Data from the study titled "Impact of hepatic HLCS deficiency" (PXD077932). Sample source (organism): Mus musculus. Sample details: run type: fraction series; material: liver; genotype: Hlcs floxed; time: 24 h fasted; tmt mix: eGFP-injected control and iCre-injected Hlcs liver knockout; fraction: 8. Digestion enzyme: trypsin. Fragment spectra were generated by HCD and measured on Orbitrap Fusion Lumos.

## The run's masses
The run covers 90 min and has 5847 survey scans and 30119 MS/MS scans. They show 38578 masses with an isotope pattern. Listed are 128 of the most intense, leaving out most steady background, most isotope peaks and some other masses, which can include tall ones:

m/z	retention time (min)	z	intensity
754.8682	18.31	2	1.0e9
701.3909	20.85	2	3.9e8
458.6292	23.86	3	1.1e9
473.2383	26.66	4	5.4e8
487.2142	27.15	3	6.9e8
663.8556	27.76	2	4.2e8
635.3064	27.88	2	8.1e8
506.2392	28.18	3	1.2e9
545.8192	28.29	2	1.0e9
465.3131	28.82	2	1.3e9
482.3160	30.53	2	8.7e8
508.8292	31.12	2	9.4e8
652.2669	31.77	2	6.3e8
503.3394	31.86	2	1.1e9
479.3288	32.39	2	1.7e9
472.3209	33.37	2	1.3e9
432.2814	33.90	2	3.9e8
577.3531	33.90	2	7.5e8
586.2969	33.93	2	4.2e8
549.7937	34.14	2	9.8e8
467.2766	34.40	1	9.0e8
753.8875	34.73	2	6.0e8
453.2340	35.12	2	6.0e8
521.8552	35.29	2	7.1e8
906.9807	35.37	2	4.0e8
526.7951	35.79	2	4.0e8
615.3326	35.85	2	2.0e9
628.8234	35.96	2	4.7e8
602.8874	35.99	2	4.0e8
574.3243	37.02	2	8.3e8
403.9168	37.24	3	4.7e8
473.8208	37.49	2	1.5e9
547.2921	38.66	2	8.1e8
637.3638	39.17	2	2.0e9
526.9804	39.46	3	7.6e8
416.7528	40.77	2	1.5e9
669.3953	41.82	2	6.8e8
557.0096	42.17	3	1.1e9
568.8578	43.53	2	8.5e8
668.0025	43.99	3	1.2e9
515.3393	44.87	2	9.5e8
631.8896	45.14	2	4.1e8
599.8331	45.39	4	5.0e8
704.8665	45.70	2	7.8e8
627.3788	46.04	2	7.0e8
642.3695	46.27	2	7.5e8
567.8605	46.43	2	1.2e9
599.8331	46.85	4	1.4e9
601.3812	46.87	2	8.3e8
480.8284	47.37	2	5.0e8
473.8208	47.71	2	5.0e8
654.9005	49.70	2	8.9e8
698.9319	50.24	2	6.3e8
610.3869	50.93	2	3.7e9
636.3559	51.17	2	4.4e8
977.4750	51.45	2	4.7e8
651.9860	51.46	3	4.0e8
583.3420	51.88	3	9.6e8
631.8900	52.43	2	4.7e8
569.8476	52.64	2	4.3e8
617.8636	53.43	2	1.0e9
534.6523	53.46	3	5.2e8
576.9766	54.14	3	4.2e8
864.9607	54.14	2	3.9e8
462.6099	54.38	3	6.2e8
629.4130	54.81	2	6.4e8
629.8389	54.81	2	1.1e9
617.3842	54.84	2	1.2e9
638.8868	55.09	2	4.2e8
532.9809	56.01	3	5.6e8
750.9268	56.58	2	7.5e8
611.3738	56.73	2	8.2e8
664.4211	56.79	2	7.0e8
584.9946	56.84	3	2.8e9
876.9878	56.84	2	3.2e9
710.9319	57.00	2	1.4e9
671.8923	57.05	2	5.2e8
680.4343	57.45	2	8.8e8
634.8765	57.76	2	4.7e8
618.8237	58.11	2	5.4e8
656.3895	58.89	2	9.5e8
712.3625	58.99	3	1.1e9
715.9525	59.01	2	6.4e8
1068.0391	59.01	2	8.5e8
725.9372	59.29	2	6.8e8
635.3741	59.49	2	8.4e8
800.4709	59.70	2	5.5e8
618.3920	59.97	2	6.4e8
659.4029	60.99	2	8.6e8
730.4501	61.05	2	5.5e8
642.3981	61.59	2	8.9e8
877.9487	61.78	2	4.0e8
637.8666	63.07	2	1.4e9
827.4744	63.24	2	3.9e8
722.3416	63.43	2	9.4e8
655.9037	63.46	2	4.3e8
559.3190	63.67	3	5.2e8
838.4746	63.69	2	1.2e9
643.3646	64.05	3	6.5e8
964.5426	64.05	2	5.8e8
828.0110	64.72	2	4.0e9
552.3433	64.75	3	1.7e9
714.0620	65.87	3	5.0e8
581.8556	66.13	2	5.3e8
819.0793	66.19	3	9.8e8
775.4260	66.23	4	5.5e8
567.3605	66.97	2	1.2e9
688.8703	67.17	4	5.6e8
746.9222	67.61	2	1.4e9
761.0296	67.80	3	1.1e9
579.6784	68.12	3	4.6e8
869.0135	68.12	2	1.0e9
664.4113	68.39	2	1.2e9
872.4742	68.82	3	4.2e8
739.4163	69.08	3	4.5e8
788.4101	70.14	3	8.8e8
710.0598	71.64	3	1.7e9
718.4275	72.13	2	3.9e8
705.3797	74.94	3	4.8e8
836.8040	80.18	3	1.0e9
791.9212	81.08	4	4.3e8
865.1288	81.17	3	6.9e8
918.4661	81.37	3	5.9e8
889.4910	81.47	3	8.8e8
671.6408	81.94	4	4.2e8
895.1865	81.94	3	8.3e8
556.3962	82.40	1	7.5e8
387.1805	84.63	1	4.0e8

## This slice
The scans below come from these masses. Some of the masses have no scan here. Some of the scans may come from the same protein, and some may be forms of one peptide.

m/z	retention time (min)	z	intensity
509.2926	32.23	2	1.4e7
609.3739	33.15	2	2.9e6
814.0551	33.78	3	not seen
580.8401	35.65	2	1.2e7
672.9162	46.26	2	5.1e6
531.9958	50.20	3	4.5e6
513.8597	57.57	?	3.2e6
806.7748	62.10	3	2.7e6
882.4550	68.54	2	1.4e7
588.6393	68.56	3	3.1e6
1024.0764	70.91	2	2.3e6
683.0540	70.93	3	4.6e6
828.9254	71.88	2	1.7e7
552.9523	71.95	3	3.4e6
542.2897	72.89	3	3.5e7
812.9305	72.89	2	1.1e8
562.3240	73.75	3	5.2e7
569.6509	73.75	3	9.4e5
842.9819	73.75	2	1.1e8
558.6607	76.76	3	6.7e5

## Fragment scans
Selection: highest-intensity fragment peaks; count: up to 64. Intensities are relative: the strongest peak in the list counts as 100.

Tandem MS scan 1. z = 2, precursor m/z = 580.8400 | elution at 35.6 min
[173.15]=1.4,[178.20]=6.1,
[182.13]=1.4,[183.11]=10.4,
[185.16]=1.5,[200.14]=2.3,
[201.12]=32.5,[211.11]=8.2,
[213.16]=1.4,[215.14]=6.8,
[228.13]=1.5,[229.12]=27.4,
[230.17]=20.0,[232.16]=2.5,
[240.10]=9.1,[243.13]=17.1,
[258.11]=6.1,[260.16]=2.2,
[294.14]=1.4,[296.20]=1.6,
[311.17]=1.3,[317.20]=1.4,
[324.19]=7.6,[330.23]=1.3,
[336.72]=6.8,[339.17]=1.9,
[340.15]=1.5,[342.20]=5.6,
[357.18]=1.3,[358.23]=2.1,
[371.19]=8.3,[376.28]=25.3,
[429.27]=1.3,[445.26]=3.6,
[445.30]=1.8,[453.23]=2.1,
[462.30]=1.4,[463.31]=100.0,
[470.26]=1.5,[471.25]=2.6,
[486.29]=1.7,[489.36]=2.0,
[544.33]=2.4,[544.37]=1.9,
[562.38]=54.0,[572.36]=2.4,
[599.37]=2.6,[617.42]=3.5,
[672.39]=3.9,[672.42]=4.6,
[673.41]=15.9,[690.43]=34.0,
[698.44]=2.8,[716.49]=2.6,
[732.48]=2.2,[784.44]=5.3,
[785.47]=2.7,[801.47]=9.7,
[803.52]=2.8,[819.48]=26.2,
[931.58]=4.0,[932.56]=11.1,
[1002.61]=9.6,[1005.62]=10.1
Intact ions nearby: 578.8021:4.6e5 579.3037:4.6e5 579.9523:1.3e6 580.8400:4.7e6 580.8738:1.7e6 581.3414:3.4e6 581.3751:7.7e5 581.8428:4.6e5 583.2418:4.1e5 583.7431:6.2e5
Annotated peaks:
376.28,y1
463.31,y2
562.38,y3
690.43,y4
819.48,y5
932.56,y6
229.12,b2
342.20,b3
471.25,b4
445.30,y2-18
544.37,y3-18
672.42,y4-18
673.41,y4-17
336.72,y4-18^2
801.47,y5-18
211.11,b2-18
324.19,b3-18
453.23,b4-18
201.12,a2
185.16,internal VL-28
200.14,internal QV-28
213.16,internal VL
215.14,internal LE-28
228.13,internal QV
240.10,internal EQ-18
243.13,internal LE
258.11,internal EQ
339.17,internal EQV-18
357.18,internal EQV
371.19,internal LEQ
470.26,internal VLEQ
230.17,tag ion
Proposed peptide: EVLEQVSK[TMT6plex]
Estimated probability: 99%
From: Acyl-CoA synthetase short-chain family member 3, mitochondrial (Acss3, Q14DH7)

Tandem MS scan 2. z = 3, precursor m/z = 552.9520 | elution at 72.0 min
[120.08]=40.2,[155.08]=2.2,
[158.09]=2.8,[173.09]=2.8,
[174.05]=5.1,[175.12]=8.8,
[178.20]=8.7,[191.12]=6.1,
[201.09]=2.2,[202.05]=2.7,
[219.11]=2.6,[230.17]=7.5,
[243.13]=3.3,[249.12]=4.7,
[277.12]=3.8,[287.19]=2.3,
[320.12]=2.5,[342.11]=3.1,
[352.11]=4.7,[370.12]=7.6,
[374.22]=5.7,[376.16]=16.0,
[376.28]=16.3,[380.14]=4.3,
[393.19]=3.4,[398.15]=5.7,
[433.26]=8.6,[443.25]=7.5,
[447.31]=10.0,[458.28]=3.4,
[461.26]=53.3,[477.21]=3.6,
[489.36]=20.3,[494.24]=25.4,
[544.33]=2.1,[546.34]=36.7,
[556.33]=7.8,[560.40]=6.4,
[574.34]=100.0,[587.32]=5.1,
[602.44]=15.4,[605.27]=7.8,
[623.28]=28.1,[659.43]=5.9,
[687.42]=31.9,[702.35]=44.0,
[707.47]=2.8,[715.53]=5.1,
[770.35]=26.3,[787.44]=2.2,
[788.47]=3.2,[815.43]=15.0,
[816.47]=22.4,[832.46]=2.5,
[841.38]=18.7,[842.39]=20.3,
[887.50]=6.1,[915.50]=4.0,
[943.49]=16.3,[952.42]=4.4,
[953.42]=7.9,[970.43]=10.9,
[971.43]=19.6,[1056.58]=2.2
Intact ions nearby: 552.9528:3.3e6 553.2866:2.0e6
Annotated peaks:
175.12,y1
393.19,y2
494.24,y3
623.28,y4
770.35,y5
841.38,y6
970.43,y7
287.19,b1
374.22,b2
461.26,b3
574.34,b4
687.42,b5
816.47,b6
887.50,b7
158.09,y1-17
376.16,y2-17
477.21,y3-17
605.27,y4-18
952.42,y7-18
443.25,b3-18
556.33,b4-18
433.26,a3
546.34,a4
659.43,a5
788.47,a6
173.09,internal EA-28
191.12,internal AF-28
201.09,internal EA
219.11,internal AF
243.13,internal IE
249.12,internal FE-28
277.12,internal FE
320.12,internal TW[Dioxidation]
120.08,immonium F
230.17,tag ion
Proposed peptide: [TMT6plex]-GSSLIEAFETW[Dioxidation]R
Estimated probability: 90%
From: Dihydropyrimidinase (Dpys, Q9EQF5)

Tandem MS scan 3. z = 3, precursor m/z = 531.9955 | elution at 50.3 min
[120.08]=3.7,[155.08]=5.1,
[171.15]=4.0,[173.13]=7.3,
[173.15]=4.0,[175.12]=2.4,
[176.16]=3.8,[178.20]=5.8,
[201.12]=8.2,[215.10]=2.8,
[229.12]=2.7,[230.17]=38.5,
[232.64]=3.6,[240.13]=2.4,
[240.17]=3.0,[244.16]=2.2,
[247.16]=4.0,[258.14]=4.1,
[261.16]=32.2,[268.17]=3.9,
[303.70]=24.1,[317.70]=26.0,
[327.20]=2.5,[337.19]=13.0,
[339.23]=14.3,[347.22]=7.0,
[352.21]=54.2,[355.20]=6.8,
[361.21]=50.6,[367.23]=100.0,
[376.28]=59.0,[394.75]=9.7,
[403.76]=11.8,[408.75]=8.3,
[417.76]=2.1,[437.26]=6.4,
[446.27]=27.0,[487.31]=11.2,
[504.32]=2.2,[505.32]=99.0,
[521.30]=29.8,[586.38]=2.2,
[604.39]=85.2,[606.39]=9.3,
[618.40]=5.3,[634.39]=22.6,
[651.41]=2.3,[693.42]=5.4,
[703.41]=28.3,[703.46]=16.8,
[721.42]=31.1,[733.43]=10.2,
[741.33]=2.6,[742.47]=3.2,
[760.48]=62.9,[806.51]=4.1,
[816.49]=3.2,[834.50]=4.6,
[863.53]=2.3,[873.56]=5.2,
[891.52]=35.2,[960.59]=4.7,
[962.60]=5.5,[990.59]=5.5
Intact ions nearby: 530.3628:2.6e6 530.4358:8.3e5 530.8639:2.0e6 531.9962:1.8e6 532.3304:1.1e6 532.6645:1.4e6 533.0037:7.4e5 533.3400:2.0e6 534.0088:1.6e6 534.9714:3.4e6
Annotated peaks:
376.28,y1
505.32,y2
604.39,y3
703.46,y4
760.48,y5
873.56,y6
960.59,y7
367.23,b1
232.64,b2^2
521.30,b3
261.16,b3^2
634.39,b4
317.70,b4^2
721.42,b5
361.21,b5^2
834.50,b6
417.76,b6^2
891.52,b7
446.27,b7^2
990.59,b8
487.31,y2-18
244.16,y2-18^2
586.38,y3-18
742.47,y5-18
703.41,b5-18
352.21,b5-18^2
816.49,b6-18
408.75,b6-18^2
437.26,b7-18^2
339.23,a1
606.39,a4
693.42,a5
806.51,a6
863.53,a7
962.60,a8
155.08,internal PG
173.13,internal LS-28
201.12,internal LS
229.12,internal VE
240.13,internal GLS-18
258.14,internal GLS
268.17,internal PGL
355.20,internal PGLS
230.17,tag ion
Proposed peptide: [TMT6plex]-HPGLSIGVVEK[TMT6plex]
Estimated probability: 99%
From: L-2-hydroxyglutarate dehydrogenase, mitochondrial (L2hgdh, Q91YP0)

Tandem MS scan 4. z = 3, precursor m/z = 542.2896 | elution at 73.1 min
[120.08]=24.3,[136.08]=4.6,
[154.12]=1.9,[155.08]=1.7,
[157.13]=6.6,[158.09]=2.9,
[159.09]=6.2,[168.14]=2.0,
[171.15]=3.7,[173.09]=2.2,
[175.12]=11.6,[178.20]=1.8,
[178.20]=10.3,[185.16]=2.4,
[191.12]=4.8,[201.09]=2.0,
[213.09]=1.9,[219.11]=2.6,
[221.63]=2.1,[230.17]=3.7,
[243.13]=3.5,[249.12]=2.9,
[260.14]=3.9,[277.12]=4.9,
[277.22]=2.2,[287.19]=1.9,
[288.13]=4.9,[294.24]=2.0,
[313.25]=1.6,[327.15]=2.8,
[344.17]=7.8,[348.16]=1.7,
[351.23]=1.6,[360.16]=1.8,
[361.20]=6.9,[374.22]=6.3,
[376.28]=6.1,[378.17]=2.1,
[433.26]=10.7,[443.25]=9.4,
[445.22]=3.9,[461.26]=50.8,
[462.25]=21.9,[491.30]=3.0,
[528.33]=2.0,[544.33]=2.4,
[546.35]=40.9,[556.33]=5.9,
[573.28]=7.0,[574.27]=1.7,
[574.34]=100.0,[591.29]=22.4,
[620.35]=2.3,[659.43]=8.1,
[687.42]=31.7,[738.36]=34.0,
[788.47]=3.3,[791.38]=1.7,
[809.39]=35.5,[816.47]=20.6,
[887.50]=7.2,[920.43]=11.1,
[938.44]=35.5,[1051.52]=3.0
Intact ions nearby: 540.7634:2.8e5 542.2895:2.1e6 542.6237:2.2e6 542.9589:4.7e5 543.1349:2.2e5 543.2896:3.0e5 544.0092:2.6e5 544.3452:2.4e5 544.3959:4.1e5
Relative to scan 2, this peptide measures about 31.99 Da lighter. Recurring here: scan 2's b1, b2, b3, b4, b5, b6, b7 and y1. Shifted by that mass: that scan's y2 to 361.20, y3 to 462.25, y4 to 591.29, y5 to 738.36, y6 to 809.39.
Annotated peaks:
175.12,y1
361.20,y2
462.25,y3
591.29,y4
738.36,y5
809.39,y6
938.44,y7
1051.52,y8
287.19,b1
374.22,b2
461.26,b3
574.34,b4
687.42,b5
816.47,b6
887.50,b7
158.09,y1-17
344.17,y2-17
445.22,y3-17
573.28,y4-18
574.27,y4-17
791.38,y6-18
920.43,y7-18
443.25,b3-18
556.33,b4-18
433.26,a3
546.35,a4
659.43,a5
788.47,a6
173.09,internal EA-28
191.12,internal AF-28
201.09,internal EA
219.11,internal AF
243.13,internal IE
249.12,internal FE-28
260.14,internal TW-28
277.12,internal FE
288.13,internal TW
348.16,internal EAF
360.16,internal FET-18
378.17,internal FET
120.08,immonium F
159.09,immonium W
230.17,tag ion
Proposed peptide: [TMT6plex]-GSSLIEAFETWR
Estimated probability: 99%
From: Dihydropyrimidinase (Dpys, Q9EQF5)

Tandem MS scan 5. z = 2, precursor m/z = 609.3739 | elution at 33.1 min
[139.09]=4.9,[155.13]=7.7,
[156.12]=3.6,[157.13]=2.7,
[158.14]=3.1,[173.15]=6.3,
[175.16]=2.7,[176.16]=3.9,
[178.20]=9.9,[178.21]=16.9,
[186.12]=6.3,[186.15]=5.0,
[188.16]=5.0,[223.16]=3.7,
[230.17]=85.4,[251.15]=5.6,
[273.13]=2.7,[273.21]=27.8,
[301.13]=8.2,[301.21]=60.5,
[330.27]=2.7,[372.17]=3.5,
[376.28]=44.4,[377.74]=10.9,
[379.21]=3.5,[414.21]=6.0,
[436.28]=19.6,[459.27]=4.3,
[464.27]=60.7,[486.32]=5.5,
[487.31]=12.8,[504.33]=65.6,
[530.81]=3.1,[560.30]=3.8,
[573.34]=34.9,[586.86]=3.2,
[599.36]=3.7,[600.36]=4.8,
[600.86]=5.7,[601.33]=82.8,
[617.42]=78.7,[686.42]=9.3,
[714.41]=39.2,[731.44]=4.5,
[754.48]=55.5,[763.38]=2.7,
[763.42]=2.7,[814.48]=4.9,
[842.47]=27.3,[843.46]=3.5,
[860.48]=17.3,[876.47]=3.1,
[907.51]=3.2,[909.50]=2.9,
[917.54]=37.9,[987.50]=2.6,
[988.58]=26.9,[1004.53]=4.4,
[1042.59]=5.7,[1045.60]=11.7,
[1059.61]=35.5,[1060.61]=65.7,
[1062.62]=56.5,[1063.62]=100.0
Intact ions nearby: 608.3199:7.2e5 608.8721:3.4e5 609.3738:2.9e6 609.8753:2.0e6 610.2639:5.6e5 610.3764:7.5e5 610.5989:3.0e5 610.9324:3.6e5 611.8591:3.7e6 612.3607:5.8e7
Annotated peaks:
376.28,y1
617.42,y4
754.48,y5
377.74,y5^2
917.54,y6
459.27,y6^2
301.21,b1
464.27,b2
601.33,b3
842.47,b6
273.21,a1
436.28,a2
573.34,a3
814.48,a6
600.86,prec-17^2
273.13,internal YH-28
301.13,internal YH
372.17,internal YHA
379.21,internal HAGL
230.17,tag ion
Proposed peptide: [TMT6plex]-AYHAGLK[TMT6plex]
Estimated probability: 60%
From: ATP-dependent DNA helicase Q5 (Recql5, Q8VID5), if the peptide is right

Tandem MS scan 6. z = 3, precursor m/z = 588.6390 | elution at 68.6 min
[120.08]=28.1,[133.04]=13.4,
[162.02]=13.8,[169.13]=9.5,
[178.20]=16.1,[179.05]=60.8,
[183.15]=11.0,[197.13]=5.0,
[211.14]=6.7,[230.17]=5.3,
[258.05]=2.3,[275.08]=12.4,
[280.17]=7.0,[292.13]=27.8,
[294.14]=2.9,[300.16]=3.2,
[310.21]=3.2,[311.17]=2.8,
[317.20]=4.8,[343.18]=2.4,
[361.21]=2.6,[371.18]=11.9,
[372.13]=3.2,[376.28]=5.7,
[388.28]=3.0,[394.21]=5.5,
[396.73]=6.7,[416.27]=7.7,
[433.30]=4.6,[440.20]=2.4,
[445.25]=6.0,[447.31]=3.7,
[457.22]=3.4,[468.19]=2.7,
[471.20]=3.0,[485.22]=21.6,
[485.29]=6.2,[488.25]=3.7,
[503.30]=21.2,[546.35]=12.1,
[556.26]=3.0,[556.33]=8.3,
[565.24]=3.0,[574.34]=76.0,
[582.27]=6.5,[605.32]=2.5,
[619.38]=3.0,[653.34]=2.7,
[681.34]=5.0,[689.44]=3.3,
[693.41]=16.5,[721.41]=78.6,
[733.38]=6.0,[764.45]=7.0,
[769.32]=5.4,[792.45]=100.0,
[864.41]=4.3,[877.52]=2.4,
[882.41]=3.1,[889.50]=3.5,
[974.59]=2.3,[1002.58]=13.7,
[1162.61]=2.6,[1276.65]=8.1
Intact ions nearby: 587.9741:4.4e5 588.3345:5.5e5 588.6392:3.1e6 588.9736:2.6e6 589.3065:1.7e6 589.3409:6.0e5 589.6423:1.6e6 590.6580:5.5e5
Annotated peaks:
179.05,y1
292.13,y2
488.25,y4
317.20,b1
416.27,b2
503.30,b3
574.34,b4
721.41,b5
792.45,b6
889.50,b7
1002.58,b8
1162.61,b9
1276.65,b10
485.29,b3-18
556.33,b4-18
388.28,a2
546.35,a4
693.41,a5
764.45,a6
974.59,a8
169.13,internal PV-28
183.15,internal PI-28
197.13,internal PV
211.14,internal PI
275.08,internal C[Carbamidomethyl]N
310.21,internal PVL
311.17,internal NPV
371.18,internal PIC[Carbamidomethyl]
372.13,internal C[Carbamidomethyl]NP
471.20,internal C[Carbamidomethyl]NPV
485.22,internal PIC[Carbamidomethyl]N
582.27,internal PIC[Carbamidomethyl]NP
681.34,internal PIC[Carbamidomethyl]NPV
120.08,immonium F
133.04,immonium C(cam)
230.17,tag ion
Proposed peptide: [TMT6plex]-SVSAFAPIC[Carbamidomethyl]NPVLC[Carbamidomethyl]
Estimated probability: 99%
From: S-formylglutathione hydrolase (Esd, Q9R0P3)

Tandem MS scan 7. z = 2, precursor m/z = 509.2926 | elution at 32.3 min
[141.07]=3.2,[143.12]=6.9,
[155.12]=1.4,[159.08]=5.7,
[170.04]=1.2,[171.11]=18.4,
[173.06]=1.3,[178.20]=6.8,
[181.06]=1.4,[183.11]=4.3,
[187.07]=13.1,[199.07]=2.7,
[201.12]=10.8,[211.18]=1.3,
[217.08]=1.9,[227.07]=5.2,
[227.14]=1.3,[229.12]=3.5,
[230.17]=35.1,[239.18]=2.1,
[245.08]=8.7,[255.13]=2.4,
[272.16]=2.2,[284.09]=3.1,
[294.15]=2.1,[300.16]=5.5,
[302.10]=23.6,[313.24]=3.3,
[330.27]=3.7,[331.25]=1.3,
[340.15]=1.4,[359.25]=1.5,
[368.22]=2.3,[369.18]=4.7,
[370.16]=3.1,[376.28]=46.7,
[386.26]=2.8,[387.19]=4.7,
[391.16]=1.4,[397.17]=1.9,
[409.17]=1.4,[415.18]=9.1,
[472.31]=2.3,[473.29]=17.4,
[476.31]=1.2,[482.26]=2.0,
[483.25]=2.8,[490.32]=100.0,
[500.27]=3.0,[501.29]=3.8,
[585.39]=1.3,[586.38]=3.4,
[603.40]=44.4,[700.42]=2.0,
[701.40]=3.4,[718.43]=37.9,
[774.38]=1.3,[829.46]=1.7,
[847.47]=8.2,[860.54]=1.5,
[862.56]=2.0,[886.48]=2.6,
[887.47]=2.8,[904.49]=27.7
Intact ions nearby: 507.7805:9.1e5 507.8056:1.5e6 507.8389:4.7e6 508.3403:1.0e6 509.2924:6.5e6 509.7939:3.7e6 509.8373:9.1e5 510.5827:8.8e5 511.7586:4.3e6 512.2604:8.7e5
Annotated peaks:
376.28,y1
490.32,y2
603.40,y3
718.43,y4
847.47,y5
904.49,y6
171.11,b2
300.16,b3
415.18,b4
359.25,y1-17
472.31,y2-18
473.29,y2-17
585.39,y3-18
586.38,y3-17
700.42,y4-18
701.40,y4-17
829.46,y5-18
886.48,y6-18
887.47,y6-17
397.17,b4-18
143.12,a2
272.16,a3
387.19,a4
159.08,internal GE-28
187.07,internal GE
201.12,internal DL-28
217.08,internal ED-28
227.07,internal ED-18
229.12,internal DL
245.08,internal ED
284.09,internal GED-18
302.10,internal GED
230.17,tag ion
Proposed peptide: LGEDLNK[TMT6plex]
Estimated probability: 99%
From: Cytoplasmic dynein 1 heavy chain 1 (Dync1h1, Q9JHU4)

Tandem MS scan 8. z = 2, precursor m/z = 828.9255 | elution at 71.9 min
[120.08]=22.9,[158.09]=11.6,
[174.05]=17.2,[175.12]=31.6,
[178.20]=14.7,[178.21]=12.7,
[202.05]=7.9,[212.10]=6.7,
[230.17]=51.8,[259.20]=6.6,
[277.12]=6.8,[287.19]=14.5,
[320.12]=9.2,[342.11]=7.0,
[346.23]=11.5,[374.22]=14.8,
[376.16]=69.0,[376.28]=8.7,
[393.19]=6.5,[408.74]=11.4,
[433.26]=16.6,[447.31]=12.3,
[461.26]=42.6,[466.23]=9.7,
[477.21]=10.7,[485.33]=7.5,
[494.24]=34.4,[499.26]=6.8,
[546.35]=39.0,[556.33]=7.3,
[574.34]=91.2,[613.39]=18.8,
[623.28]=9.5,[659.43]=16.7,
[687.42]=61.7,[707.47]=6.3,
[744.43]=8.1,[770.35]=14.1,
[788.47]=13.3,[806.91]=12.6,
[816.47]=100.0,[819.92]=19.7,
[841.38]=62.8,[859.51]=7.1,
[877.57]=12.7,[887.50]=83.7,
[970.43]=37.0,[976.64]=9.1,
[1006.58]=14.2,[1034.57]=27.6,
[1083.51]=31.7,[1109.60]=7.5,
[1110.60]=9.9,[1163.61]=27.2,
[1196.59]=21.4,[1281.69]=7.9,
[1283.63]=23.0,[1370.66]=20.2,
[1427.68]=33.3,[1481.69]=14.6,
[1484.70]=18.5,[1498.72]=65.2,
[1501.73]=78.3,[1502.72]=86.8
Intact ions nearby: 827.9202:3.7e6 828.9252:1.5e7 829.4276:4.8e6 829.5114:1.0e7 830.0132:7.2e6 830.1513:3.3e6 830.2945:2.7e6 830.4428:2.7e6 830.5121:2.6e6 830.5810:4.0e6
Same neutral mass as scan 2, in a different charge state and at about the same time. The peaks in common include scan 2's b7, y1, y2, y3, y4, y5, y6 and y7.
Annotated peaks:
175.12,y1
393.19,y2
494.24,y3
623.28,y4
770.35,y5
841.38,y6
970.43,y7
1083.51,y8
1196.59,y9
1283.63,y10
1370.66,y11
287.19,b1
374.22,b2
461.26,b3
574.34,b4
687.42,b5
816.47,b6
887.50,b7
1034.57,b8
1163.61,b9
158.09,y1-17
376.16,y2-17
477.21,y3-17
556.33,b4-18
259.20,a1
346.23,a2
433.26,a3
546.35,a4
659.43,a5
788.47,a6
859.51,a7
1006.58,a8
819.92,prec-18^2
277.12,internal FE
320.12,internal TW[Dioxidation]
120.08,immonium F
230.17,tag ion
Proposed peptide: [TMT6plex]-GSSLIEAFETW[Dioxidation]R
Estimated probability: 90%
From: Dihydropyrimidinase (Dpys, Q9EQF5)

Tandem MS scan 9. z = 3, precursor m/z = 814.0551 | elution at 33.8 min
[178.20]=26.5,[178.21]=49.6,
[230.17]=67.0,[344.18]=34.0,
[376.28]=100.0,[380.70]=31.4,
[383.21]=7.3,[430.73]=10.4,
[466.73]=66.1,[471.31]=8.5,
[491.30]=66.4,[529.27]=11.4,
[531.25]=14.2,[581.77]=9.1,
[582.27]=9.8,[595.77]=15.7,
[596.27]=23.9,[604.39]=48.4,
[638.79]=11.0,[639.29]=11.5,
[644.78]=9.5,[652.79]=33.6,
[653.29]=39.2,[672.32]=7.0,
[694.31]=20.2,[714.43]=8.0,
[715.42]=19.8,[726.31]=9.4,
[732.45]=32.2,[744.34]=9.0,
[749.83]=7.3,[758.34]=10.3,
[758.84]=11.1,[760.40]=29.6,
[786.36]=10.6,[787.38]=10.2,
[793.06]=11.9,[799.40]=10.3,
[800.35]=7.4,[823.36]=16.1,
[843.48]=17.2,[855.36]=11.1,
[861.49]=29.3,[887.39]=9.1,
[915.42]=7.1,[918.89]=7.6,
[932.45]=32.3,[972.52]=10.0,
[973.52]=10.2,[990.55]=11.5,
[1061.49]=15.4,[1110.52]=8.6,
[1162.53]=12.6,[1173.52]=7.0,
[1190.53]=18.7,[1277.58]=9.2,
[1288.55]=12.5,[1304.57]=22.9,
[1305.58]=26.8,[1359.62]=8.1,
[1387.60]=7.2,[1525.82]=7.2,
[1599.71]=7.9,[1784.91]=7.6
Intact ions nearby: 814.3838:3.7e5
Annotated peaks:
376.28,y1
491.30,y2
604.39,y3
732.45,y4
861.49,y5
760.40,b4
380.70,b4^2
932.45,b6
466.73,b6^2
1061.49,b7
531.25,b7^2
1190.53,b8
595.77,b8^2
1304.57,b9
652.79,b9^2
726.31,b10^2
918.89,b13^2
714.43,y4-18
715.42,y4-17
843.48,y5-18
972.52,y6-17
799.40,b5-18
915.42,b6-17
1162.53,a8
230.17,tag ion
653.29,b9^2 13C
973.52,y6-17 13C
1305.58,b9 13C
Proposed peptide: [TMT6plex]-RVC[Carbamidomethyl]DGDEENM[Oxidation]QEQLDK[TMT6plex]
Estimated probability: 99%
From: Spectrin alpha chain, erythrocytic 1 (Spta1, P08032)

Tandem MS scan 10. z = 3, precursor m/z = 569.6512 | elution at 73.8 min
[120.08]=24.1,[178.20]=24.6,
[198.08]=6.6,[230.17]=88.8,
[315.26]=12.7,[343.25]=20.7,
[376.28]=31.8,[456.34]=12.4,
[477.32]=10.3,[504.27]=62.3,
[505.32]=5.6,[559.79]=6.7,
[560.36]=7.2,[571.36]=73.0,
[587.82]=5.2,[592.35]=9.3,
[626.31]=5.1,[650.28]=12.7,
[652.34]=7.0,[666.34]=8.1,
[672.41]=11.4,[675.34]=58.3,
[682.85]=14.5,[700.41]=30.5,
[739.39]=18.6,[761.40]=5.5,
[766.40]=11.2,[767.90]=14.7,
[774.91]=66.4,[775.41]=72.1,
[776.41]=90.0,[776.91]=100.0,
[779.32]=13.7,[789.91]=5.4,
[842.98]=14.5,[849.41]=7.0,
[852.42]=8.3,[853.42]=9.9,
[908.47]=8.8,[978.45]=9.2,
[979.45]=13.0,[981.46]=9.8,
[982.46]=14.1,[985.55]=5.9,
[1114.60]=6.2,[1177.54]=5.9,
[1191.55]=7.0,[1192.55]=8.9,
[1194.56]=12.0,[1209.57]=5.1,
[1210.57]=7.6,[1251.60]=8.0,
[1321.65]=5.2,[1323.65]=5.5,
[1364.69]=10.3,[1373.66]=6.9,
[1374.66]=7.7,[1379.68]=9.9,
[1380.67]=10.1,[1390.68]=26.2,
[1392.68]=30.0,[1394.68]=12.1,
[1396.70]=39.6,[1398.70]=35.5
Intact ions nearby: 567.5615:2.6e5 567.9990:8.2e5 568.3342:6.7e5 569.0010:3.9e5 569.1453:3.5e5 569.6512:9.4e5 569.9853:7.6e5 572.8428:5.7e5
Annotated peaks: no ion series assigned
Proposed peptide: none found

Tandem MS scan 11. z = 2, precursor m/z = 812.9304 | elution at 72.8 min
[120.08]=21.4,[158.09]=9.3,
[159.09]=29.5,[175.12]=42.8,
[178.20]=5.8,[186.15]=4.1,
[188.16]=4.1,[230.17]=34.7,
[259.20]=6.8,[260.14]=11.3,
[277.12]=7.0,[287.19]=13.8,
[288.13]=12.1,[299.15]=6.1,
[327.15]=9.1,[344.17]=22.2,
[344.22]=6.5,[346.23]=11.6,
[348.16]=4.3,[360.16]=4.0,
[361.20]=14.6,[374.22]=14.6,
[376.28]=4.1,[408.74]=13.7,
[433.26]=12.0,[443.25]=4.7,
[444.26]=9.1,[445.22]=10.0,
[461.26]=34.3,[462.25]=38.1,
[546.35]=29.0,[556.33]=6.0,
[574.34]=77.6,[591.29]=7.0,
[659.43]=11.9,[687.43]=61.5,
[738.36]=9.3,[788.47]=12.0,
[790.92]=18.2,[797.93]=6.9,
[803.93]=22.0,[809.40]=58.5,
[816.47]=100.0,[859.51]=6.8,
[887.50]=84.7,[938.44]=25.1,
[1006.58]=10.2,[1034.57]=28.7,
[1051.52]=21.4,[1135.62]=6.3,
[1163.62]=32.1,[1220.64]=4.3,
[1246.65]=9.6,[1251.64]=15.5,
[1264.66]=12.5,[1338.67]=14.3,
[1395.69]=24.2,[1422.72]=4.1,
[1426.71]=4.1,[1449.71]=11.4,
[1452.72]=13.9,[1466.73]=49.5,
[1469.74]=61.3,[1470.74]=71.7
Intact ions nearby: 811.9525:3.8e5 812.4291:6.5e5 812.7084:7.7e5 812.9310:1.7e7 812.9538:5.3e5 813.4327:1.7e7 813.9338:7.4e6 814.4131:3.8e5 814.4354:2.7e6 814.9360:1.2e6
The same neutral mass as scan 4, in a different charge state and at about the same time. Shared peaks include scan 4's y1, y2, y3, y4, y5, y6, y7 and y8.
Annotated peaks:
175.12,y1
361.20,y2
462.25,y3
591.29,y4
738.36,y5
809.40,y6
938.44,y7
1051.52,y8
1251.64,y10
1338.67,y11
287.19,b1
374.22,b2
461.26,b3
574.34,b4
687.43,b5
816.47,b6
887.50,b7
1034.57,b8
1163.62,b9
1264.66,b10
158.09,y1-17
344.17,y2-17
445.22,y3-17
443.25,b3-18
556.33,b4-18
1246.65,b10-18
259.20,a1
346.23,a2
433.26,a3
546.35,a4
659.43,a5
788.47,a6
859.51,a7
1006.58,a8
1135.62,a9
803.93,prec-18^2
260.14,internal TW-28
277.12,internal FE
288.13,internal TW
348.16,internal EAF
120.08,immonium F
159.09,immonium W
230.17,tag ion
Proposed peptide: [TMT6plex]-GSSLIEAFETWR
Estimated probability: 99%
From: Dihydropyrimidinase (Dpys, Q9EQF5)

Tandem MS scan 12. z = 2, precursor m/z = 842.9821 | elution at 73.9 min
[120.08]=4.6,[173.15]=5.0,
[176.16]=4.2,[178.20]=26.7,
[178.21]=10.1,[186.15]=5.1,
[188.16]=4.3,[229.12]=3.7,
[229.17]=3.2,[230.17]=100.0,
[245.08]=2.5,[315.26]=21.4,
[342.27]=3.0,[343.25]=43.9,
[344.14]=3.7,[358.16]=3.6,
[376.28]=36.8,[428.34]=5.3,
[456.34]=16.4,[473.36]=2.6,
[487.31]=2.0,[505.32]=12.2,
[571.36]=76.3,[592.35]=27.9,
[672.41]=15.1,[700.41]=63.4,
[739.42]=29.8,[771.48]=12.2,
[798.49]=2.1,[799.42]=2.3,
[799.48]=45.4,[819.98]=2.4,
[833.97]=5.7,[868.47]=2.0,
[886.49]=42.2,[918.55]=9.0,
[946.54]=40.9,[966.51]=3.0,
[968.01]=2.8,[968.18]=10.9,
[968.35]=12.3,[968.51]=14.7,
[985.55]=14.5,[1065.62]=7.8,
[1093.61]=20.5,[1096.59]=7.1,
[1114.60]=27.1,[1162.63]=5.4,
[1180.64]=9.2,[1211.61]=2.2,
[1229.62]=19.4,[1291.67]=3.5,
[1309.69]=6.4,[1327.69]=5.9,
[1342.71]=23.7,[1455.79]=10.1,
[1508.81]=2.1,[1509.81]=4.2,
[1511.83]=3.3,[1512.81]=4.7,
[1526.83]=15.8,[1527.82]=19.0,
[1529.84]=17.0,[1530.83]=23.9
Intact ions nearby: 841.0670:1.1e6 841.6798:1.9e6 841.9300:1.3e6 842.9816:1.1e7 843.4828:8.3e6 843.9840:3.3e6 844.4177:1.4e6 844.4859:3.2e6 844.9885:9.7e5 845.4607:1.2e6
Annotated peaks:
376.28,y1
505.32,y2
592.35,y3
739.42,y4
886.49,y5
985.55,y6
1114.60,y7
1229.62,y8
1342.71,y9
343.25,b1
456.34,b2
571.36,b3
700.41,b4
799.48,b5
946.54,b6
1093.61,b7
1180.64,b8
1309.69,b9
487.31,y2-18
868.47,y5-18
1096.59,y7-18
1211.61,y8-18
1162.63,b8-18
1291.67,b9-18
315.26,a1
428.34,a2
672.41,a4
771.48,a5
918.55,a6
1065.62,a7
833.97,prec-18^2
229.12,internal LD
245.08,internal DE
344.14,internal DEV
358.16,internal LDE
120.08,immonium F
230.17,tag ion
Proposed peptide: [TMT6plex]-LLDEVFFSEK[TMT6plex]
Estimated probability: 99%
From: Proteasome subunit alpha type-4 (Psma4, Q9R1P0)

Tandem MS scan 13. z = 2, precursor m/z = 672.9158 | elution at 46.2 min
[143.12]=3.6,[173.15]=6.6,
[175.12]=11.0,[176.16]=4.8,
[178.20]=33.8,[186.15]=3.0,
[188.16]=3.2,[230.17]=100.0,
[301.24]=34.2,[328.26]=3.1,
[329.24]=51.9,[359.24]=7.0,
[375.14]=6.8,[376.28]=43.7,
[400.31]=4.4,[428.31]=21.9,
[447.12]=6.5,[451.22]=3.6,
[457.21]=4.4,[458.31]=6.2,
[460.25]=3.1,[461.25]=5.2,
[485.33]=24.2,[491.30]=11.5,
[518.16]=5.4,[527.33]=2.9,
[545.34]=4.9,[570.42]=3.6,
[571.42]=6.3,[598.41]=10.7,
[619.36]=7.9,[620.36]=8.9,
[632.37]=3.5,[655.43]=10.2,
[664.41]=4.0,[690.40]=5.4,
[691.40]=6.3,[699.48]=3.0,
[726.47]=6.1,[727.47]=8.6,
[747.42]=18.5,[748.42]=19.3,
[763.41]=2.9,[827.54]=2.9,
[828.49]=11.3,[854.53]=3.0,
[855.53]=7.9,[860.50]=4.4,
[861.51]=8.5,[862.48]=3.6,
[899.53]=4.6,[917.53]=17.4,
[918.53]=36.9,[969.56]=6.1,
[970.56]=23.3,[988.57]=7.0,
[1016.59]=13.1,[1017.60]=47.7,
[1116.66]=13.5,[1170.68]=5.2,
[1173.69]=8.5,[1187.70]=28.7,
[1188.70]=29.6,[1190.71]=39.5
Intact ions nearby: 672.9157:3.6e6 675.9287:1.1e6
Annotated peaks:
376.28,y1
491.30,y2
619.36,y3
690.40,y4
747.42,y5
860.50,y6
917.53,y7
1016.59,y8
329.24,b1
428.31,b2
485.33,b3
598.41,b4
655.43,b5
726.47,b6
854.53,b7
969.56,b8
301.24,a1
400.31,a2
570.42,a4
230.17,tag ion
Proposed peptide: [TMT6plex]-VVGLGAQDK[TMT6plex]
Estimated probability: 99%
From: Ficolin-1 (Fcn1, O70165)

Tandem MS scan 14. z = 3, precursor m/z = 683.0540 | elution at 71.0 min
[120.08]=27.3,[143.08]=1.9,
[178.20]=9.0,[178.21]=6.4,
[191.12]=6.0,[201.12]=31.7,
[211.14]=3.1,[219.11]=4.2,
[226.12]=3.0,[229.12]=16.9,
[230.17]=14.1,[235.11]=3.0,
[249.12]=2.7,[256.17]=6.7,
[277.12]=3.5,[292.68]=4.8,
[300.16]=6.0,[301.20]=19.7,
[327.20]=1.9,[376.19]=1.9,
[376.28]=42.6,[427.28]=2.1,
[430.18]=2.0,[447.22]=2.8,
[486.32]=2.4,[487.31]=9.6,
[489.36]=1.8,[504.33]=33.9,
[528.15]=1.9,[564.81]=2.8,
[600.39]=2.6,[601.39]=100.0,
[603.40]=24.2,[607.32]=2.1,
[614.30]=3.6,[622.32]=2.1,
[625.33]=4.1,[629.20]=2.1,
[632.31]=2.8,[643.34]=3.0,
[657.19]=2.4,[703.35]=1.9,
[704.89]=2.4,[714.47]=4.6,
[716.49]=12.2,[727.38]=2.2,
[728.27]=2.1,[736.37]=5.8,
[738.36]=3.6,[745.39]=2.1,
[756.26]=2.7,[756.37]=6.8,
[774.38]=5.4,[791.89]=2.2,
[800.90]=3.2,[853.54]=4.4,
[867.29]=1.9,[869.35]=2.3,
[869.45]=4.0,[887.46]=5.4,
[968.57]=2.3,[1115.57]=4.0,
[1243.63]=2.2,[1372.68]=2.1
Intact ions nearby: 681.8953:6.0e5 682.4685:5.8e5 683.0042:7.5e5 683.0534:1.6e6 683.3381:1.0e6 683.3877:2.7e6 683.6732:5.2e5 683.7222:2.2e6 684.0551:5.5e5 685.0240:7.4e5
Annotated peaks:
376.28,y1
504.33,y2
601.39,y3
301.20,y3^2
714.47,y4
143.08,b2
256.17,b3
327.20,b4
643.34,b8
774.38,b9
887.46,b10
1115.57,b12
486.32,y2-18
487.31,y2-17
292.68,y3-17^2
625.33,b8-18
756.37,b9-18
869.45,b10-18
191.12,internal FA-28
201.12,internal ID-28
211.14,internal IP
219.11,internal FA
226.12,internal PQ
229.12,internal ID
376.19,internal IDF
447.22,internal TTMI
120.08,immonium F
230.17,tag ion
Proposed peptide: AALAGGTTMIIDFAIPQK[TMT6plex]
Estimated probability: 99%
From: Dihydropyrimidinase (Dpys, Q9EQF5)

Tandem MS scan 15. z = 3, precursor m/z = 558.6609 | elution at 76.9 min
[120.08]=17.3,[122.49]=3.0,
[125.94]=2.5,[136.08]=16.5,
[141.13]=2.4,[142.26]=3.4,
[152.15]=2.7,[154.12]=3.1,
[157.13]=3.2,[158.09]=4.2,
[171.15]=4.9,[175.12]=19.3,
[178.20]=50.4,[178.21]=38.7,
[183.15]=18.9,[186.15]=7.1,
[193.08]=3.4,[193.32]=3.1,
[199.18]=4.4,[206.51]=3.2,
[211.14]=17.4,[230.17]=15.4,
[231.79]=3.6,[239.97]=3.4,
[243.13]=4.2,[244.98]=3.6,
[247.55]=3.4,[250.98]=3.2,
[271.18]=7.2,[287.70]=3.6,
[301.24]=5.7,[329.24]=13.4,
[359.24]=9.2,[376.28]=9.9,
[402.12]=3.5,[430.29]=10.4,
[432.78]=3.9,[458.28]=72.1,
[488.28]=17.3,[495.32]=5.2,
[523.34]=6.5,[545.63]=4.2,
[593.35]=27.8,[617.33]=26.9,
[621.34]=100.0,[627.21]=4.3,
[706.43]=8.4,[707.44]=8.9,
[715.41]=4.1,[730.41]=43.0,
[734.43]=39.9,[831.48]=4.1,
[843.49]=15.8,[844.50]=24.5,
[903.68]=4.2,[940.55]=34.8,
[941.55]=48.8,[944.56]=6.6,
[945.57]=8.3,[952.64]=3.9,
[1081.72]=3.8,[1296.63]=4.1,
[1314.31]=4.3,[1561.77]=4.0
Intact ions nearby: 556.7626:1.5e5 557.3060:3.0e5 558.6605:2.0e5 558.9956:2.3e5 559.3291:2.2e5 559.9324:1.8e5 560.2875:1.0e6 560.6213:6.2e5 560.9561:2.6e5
Annotated peaks:
175.12,y1
359.24,y3
488.28,y4
617.33,y5
730.41,y6
843.49,y7
940.55,y8
329.24,b1
458.28,b2
621.34,b3
734.43,b4
831.48,b5
944.56,b6
158.09,y1-17
271.18,y2-17
301.24,a1
430.29,a2
593.35,a3
706.43,a4
183.15,internal IP-28
211.14,internal IP
243.13,internal LE
136.08,immonium Y
230.17,tag ion
Proposed peptide: [TMT6plex]-VEYIPLLEEALR
Estimated probability: 99%
From: Acyl-CoA synthetase short-chain family member 3, mitochondrial (Acss3, Q14DH7)

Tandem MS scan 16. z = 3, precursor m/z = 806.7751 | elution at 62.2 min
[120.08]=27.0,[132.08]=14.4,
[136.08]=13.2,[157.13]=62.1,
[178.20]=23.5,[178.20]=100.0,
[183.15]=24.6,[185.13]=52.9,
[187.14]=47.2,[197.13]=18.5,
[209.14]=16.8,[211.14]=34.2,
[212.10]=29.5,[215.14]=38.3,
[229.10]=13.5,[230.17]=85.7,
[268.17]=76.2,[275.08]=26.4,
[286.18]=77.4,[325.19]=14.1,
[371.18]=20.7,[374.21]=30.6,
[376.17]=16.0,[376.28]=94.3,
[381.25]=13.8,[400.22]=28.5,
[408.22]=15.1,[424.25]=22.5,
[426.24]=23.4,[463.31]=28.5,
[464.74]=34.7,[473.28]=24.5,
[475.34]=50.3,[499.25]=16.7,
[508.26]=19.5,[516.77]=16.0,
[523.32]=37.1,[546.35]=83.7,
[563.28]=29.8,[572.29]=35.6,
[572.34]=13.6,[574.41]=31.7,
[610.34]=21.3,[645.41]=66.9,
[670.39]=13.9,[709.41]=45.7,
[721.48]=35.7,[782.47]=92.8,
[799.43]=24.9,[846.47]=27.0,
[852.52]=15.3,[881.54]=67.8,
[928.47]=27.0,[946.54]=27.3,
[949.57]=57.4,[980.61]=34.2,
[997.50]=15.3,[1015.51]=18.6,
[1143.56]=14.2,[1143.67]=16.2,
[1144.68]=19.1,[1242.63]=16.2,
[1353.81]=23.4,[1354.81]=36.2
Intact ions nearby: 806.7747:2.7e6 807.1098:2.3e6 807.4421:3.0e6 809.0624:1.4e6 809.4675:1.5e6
Annotated peaks:
376.28,y1
463.31,y2
610.34,y3
709.41,y4
846.47,y5
473.28,y6^2
185.13,b2
286.18,b3
546.35,y3-64
645.41,y4-64
782.47,y5-64
881.54,y6-64
980.61,y7-64
1143.67,y8-64
1353.81,y10-64
268.17,b3-18
381.25,b4-18
157.13,a2
371.18,internal C[Carbamidomethyl]PL
374.21,internal PLY
572.34,internal PLYVV
136.08,immonium Y
230.17,tag ion
1144.68,y8-64 13C
1354.81,y10-64 13C
Proposed peptide: AITIASAVNC[Carbamidomethyl]PLYVVHVM[Oxidation]SK[TMT6plex]
Estimated probability: 90%
From: Dihydropyrimidinase (Dpys, Q9EQF5)

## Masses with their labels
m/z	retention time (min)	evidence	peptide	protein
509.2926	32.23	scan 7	LGEDLNK[TMT6plex]	Dync1h1
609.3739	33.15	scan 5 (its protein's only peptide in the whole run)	[TMT6plex]-AYHAGLK[TMT6plex] (uncertain)	Recql5, if the peptide is right (rests on one peptide)
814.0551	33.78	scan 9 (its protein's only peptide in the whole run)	[TMT6plex]-RVC[Carbamidomethyl]DGDEENM[Oxidation]QEQLDK[TMT6plex]	Spta1 (rests on one peptide)
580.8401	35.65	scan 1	EVLEQVSK[TMT6plex]	Acss3
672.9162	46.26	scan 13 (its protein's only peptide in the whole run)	[TMT6plex]-VVGLGAQDK[TMT6plex]	Fcn1 (rests on one peptide)
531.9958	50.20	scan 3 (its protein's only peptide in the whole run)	[TMT6plex]-HPGLSIGVVEK[TMT6plex]	L2hgdh (rests on one peptide)
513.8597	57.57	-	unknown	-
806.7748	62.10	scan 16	AITIASAVNC[Carbamidomethyl]PLYVVHVM[Oxidation]SK[TMT6plex]	Dpys
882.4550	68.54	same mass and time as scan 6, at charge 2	[TMT6plex]-SVSAFAPIC[Carbamidomethyl]NPVLC[Carbamidomethyl]	Esd
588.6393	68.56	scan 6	[TMT6plex]-SVSAFAPIC[Carbamidomethyl]NPVLC[Carbamidomethyl]	Esd
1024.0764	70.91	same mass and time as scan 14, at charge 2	AALAGGTTMIIDFAIPQK[TMT6plex]	Dpys
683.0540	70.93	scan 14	AALAGGTTMIIDFAIPQK[TMT6plex]	Dpys
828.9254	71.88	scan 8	[TMT6plex]-GSSLIEAFETW[Dioxidation]R	Dpys
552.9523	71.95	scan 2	[TMT6plex]-GSSLIEAFETW[Dioxidation]R	Dpys
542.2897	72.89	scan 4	[TMT6plex]-GSSLIEAFETWR	Dpys
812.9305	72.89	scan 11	[TMT6plex]-GSSLIEAFETWR	Dpys
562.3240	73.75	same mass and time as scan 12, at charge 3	[TMT6plex]-LLDEVFFSEK[TMT6plex]	Psma4
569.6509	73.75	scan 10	unknown	-
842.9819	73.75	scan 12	[TMT6plex]-LLDEVFFSEK[TMT6plex]	Psma4
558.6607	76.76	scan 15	[TMT6plex]-VEYIPLLEEALR	Acss3

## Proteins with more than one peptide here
- Scans 1 and 15: 2 peptides of Acyl-CoA synthetase short-chain family member 3, mitochondrial (Acss3, Q14DH7). These scans cover residues 143-150 and 227-238 of its 682 residues.
- Scans 2, 4, 8, 11, 14 and 16: 3 peptides of Dihydropyrimidinase (Dpys, Q9EQF5). These scans cover residues 89-118 and 233-252 of its 519 residues.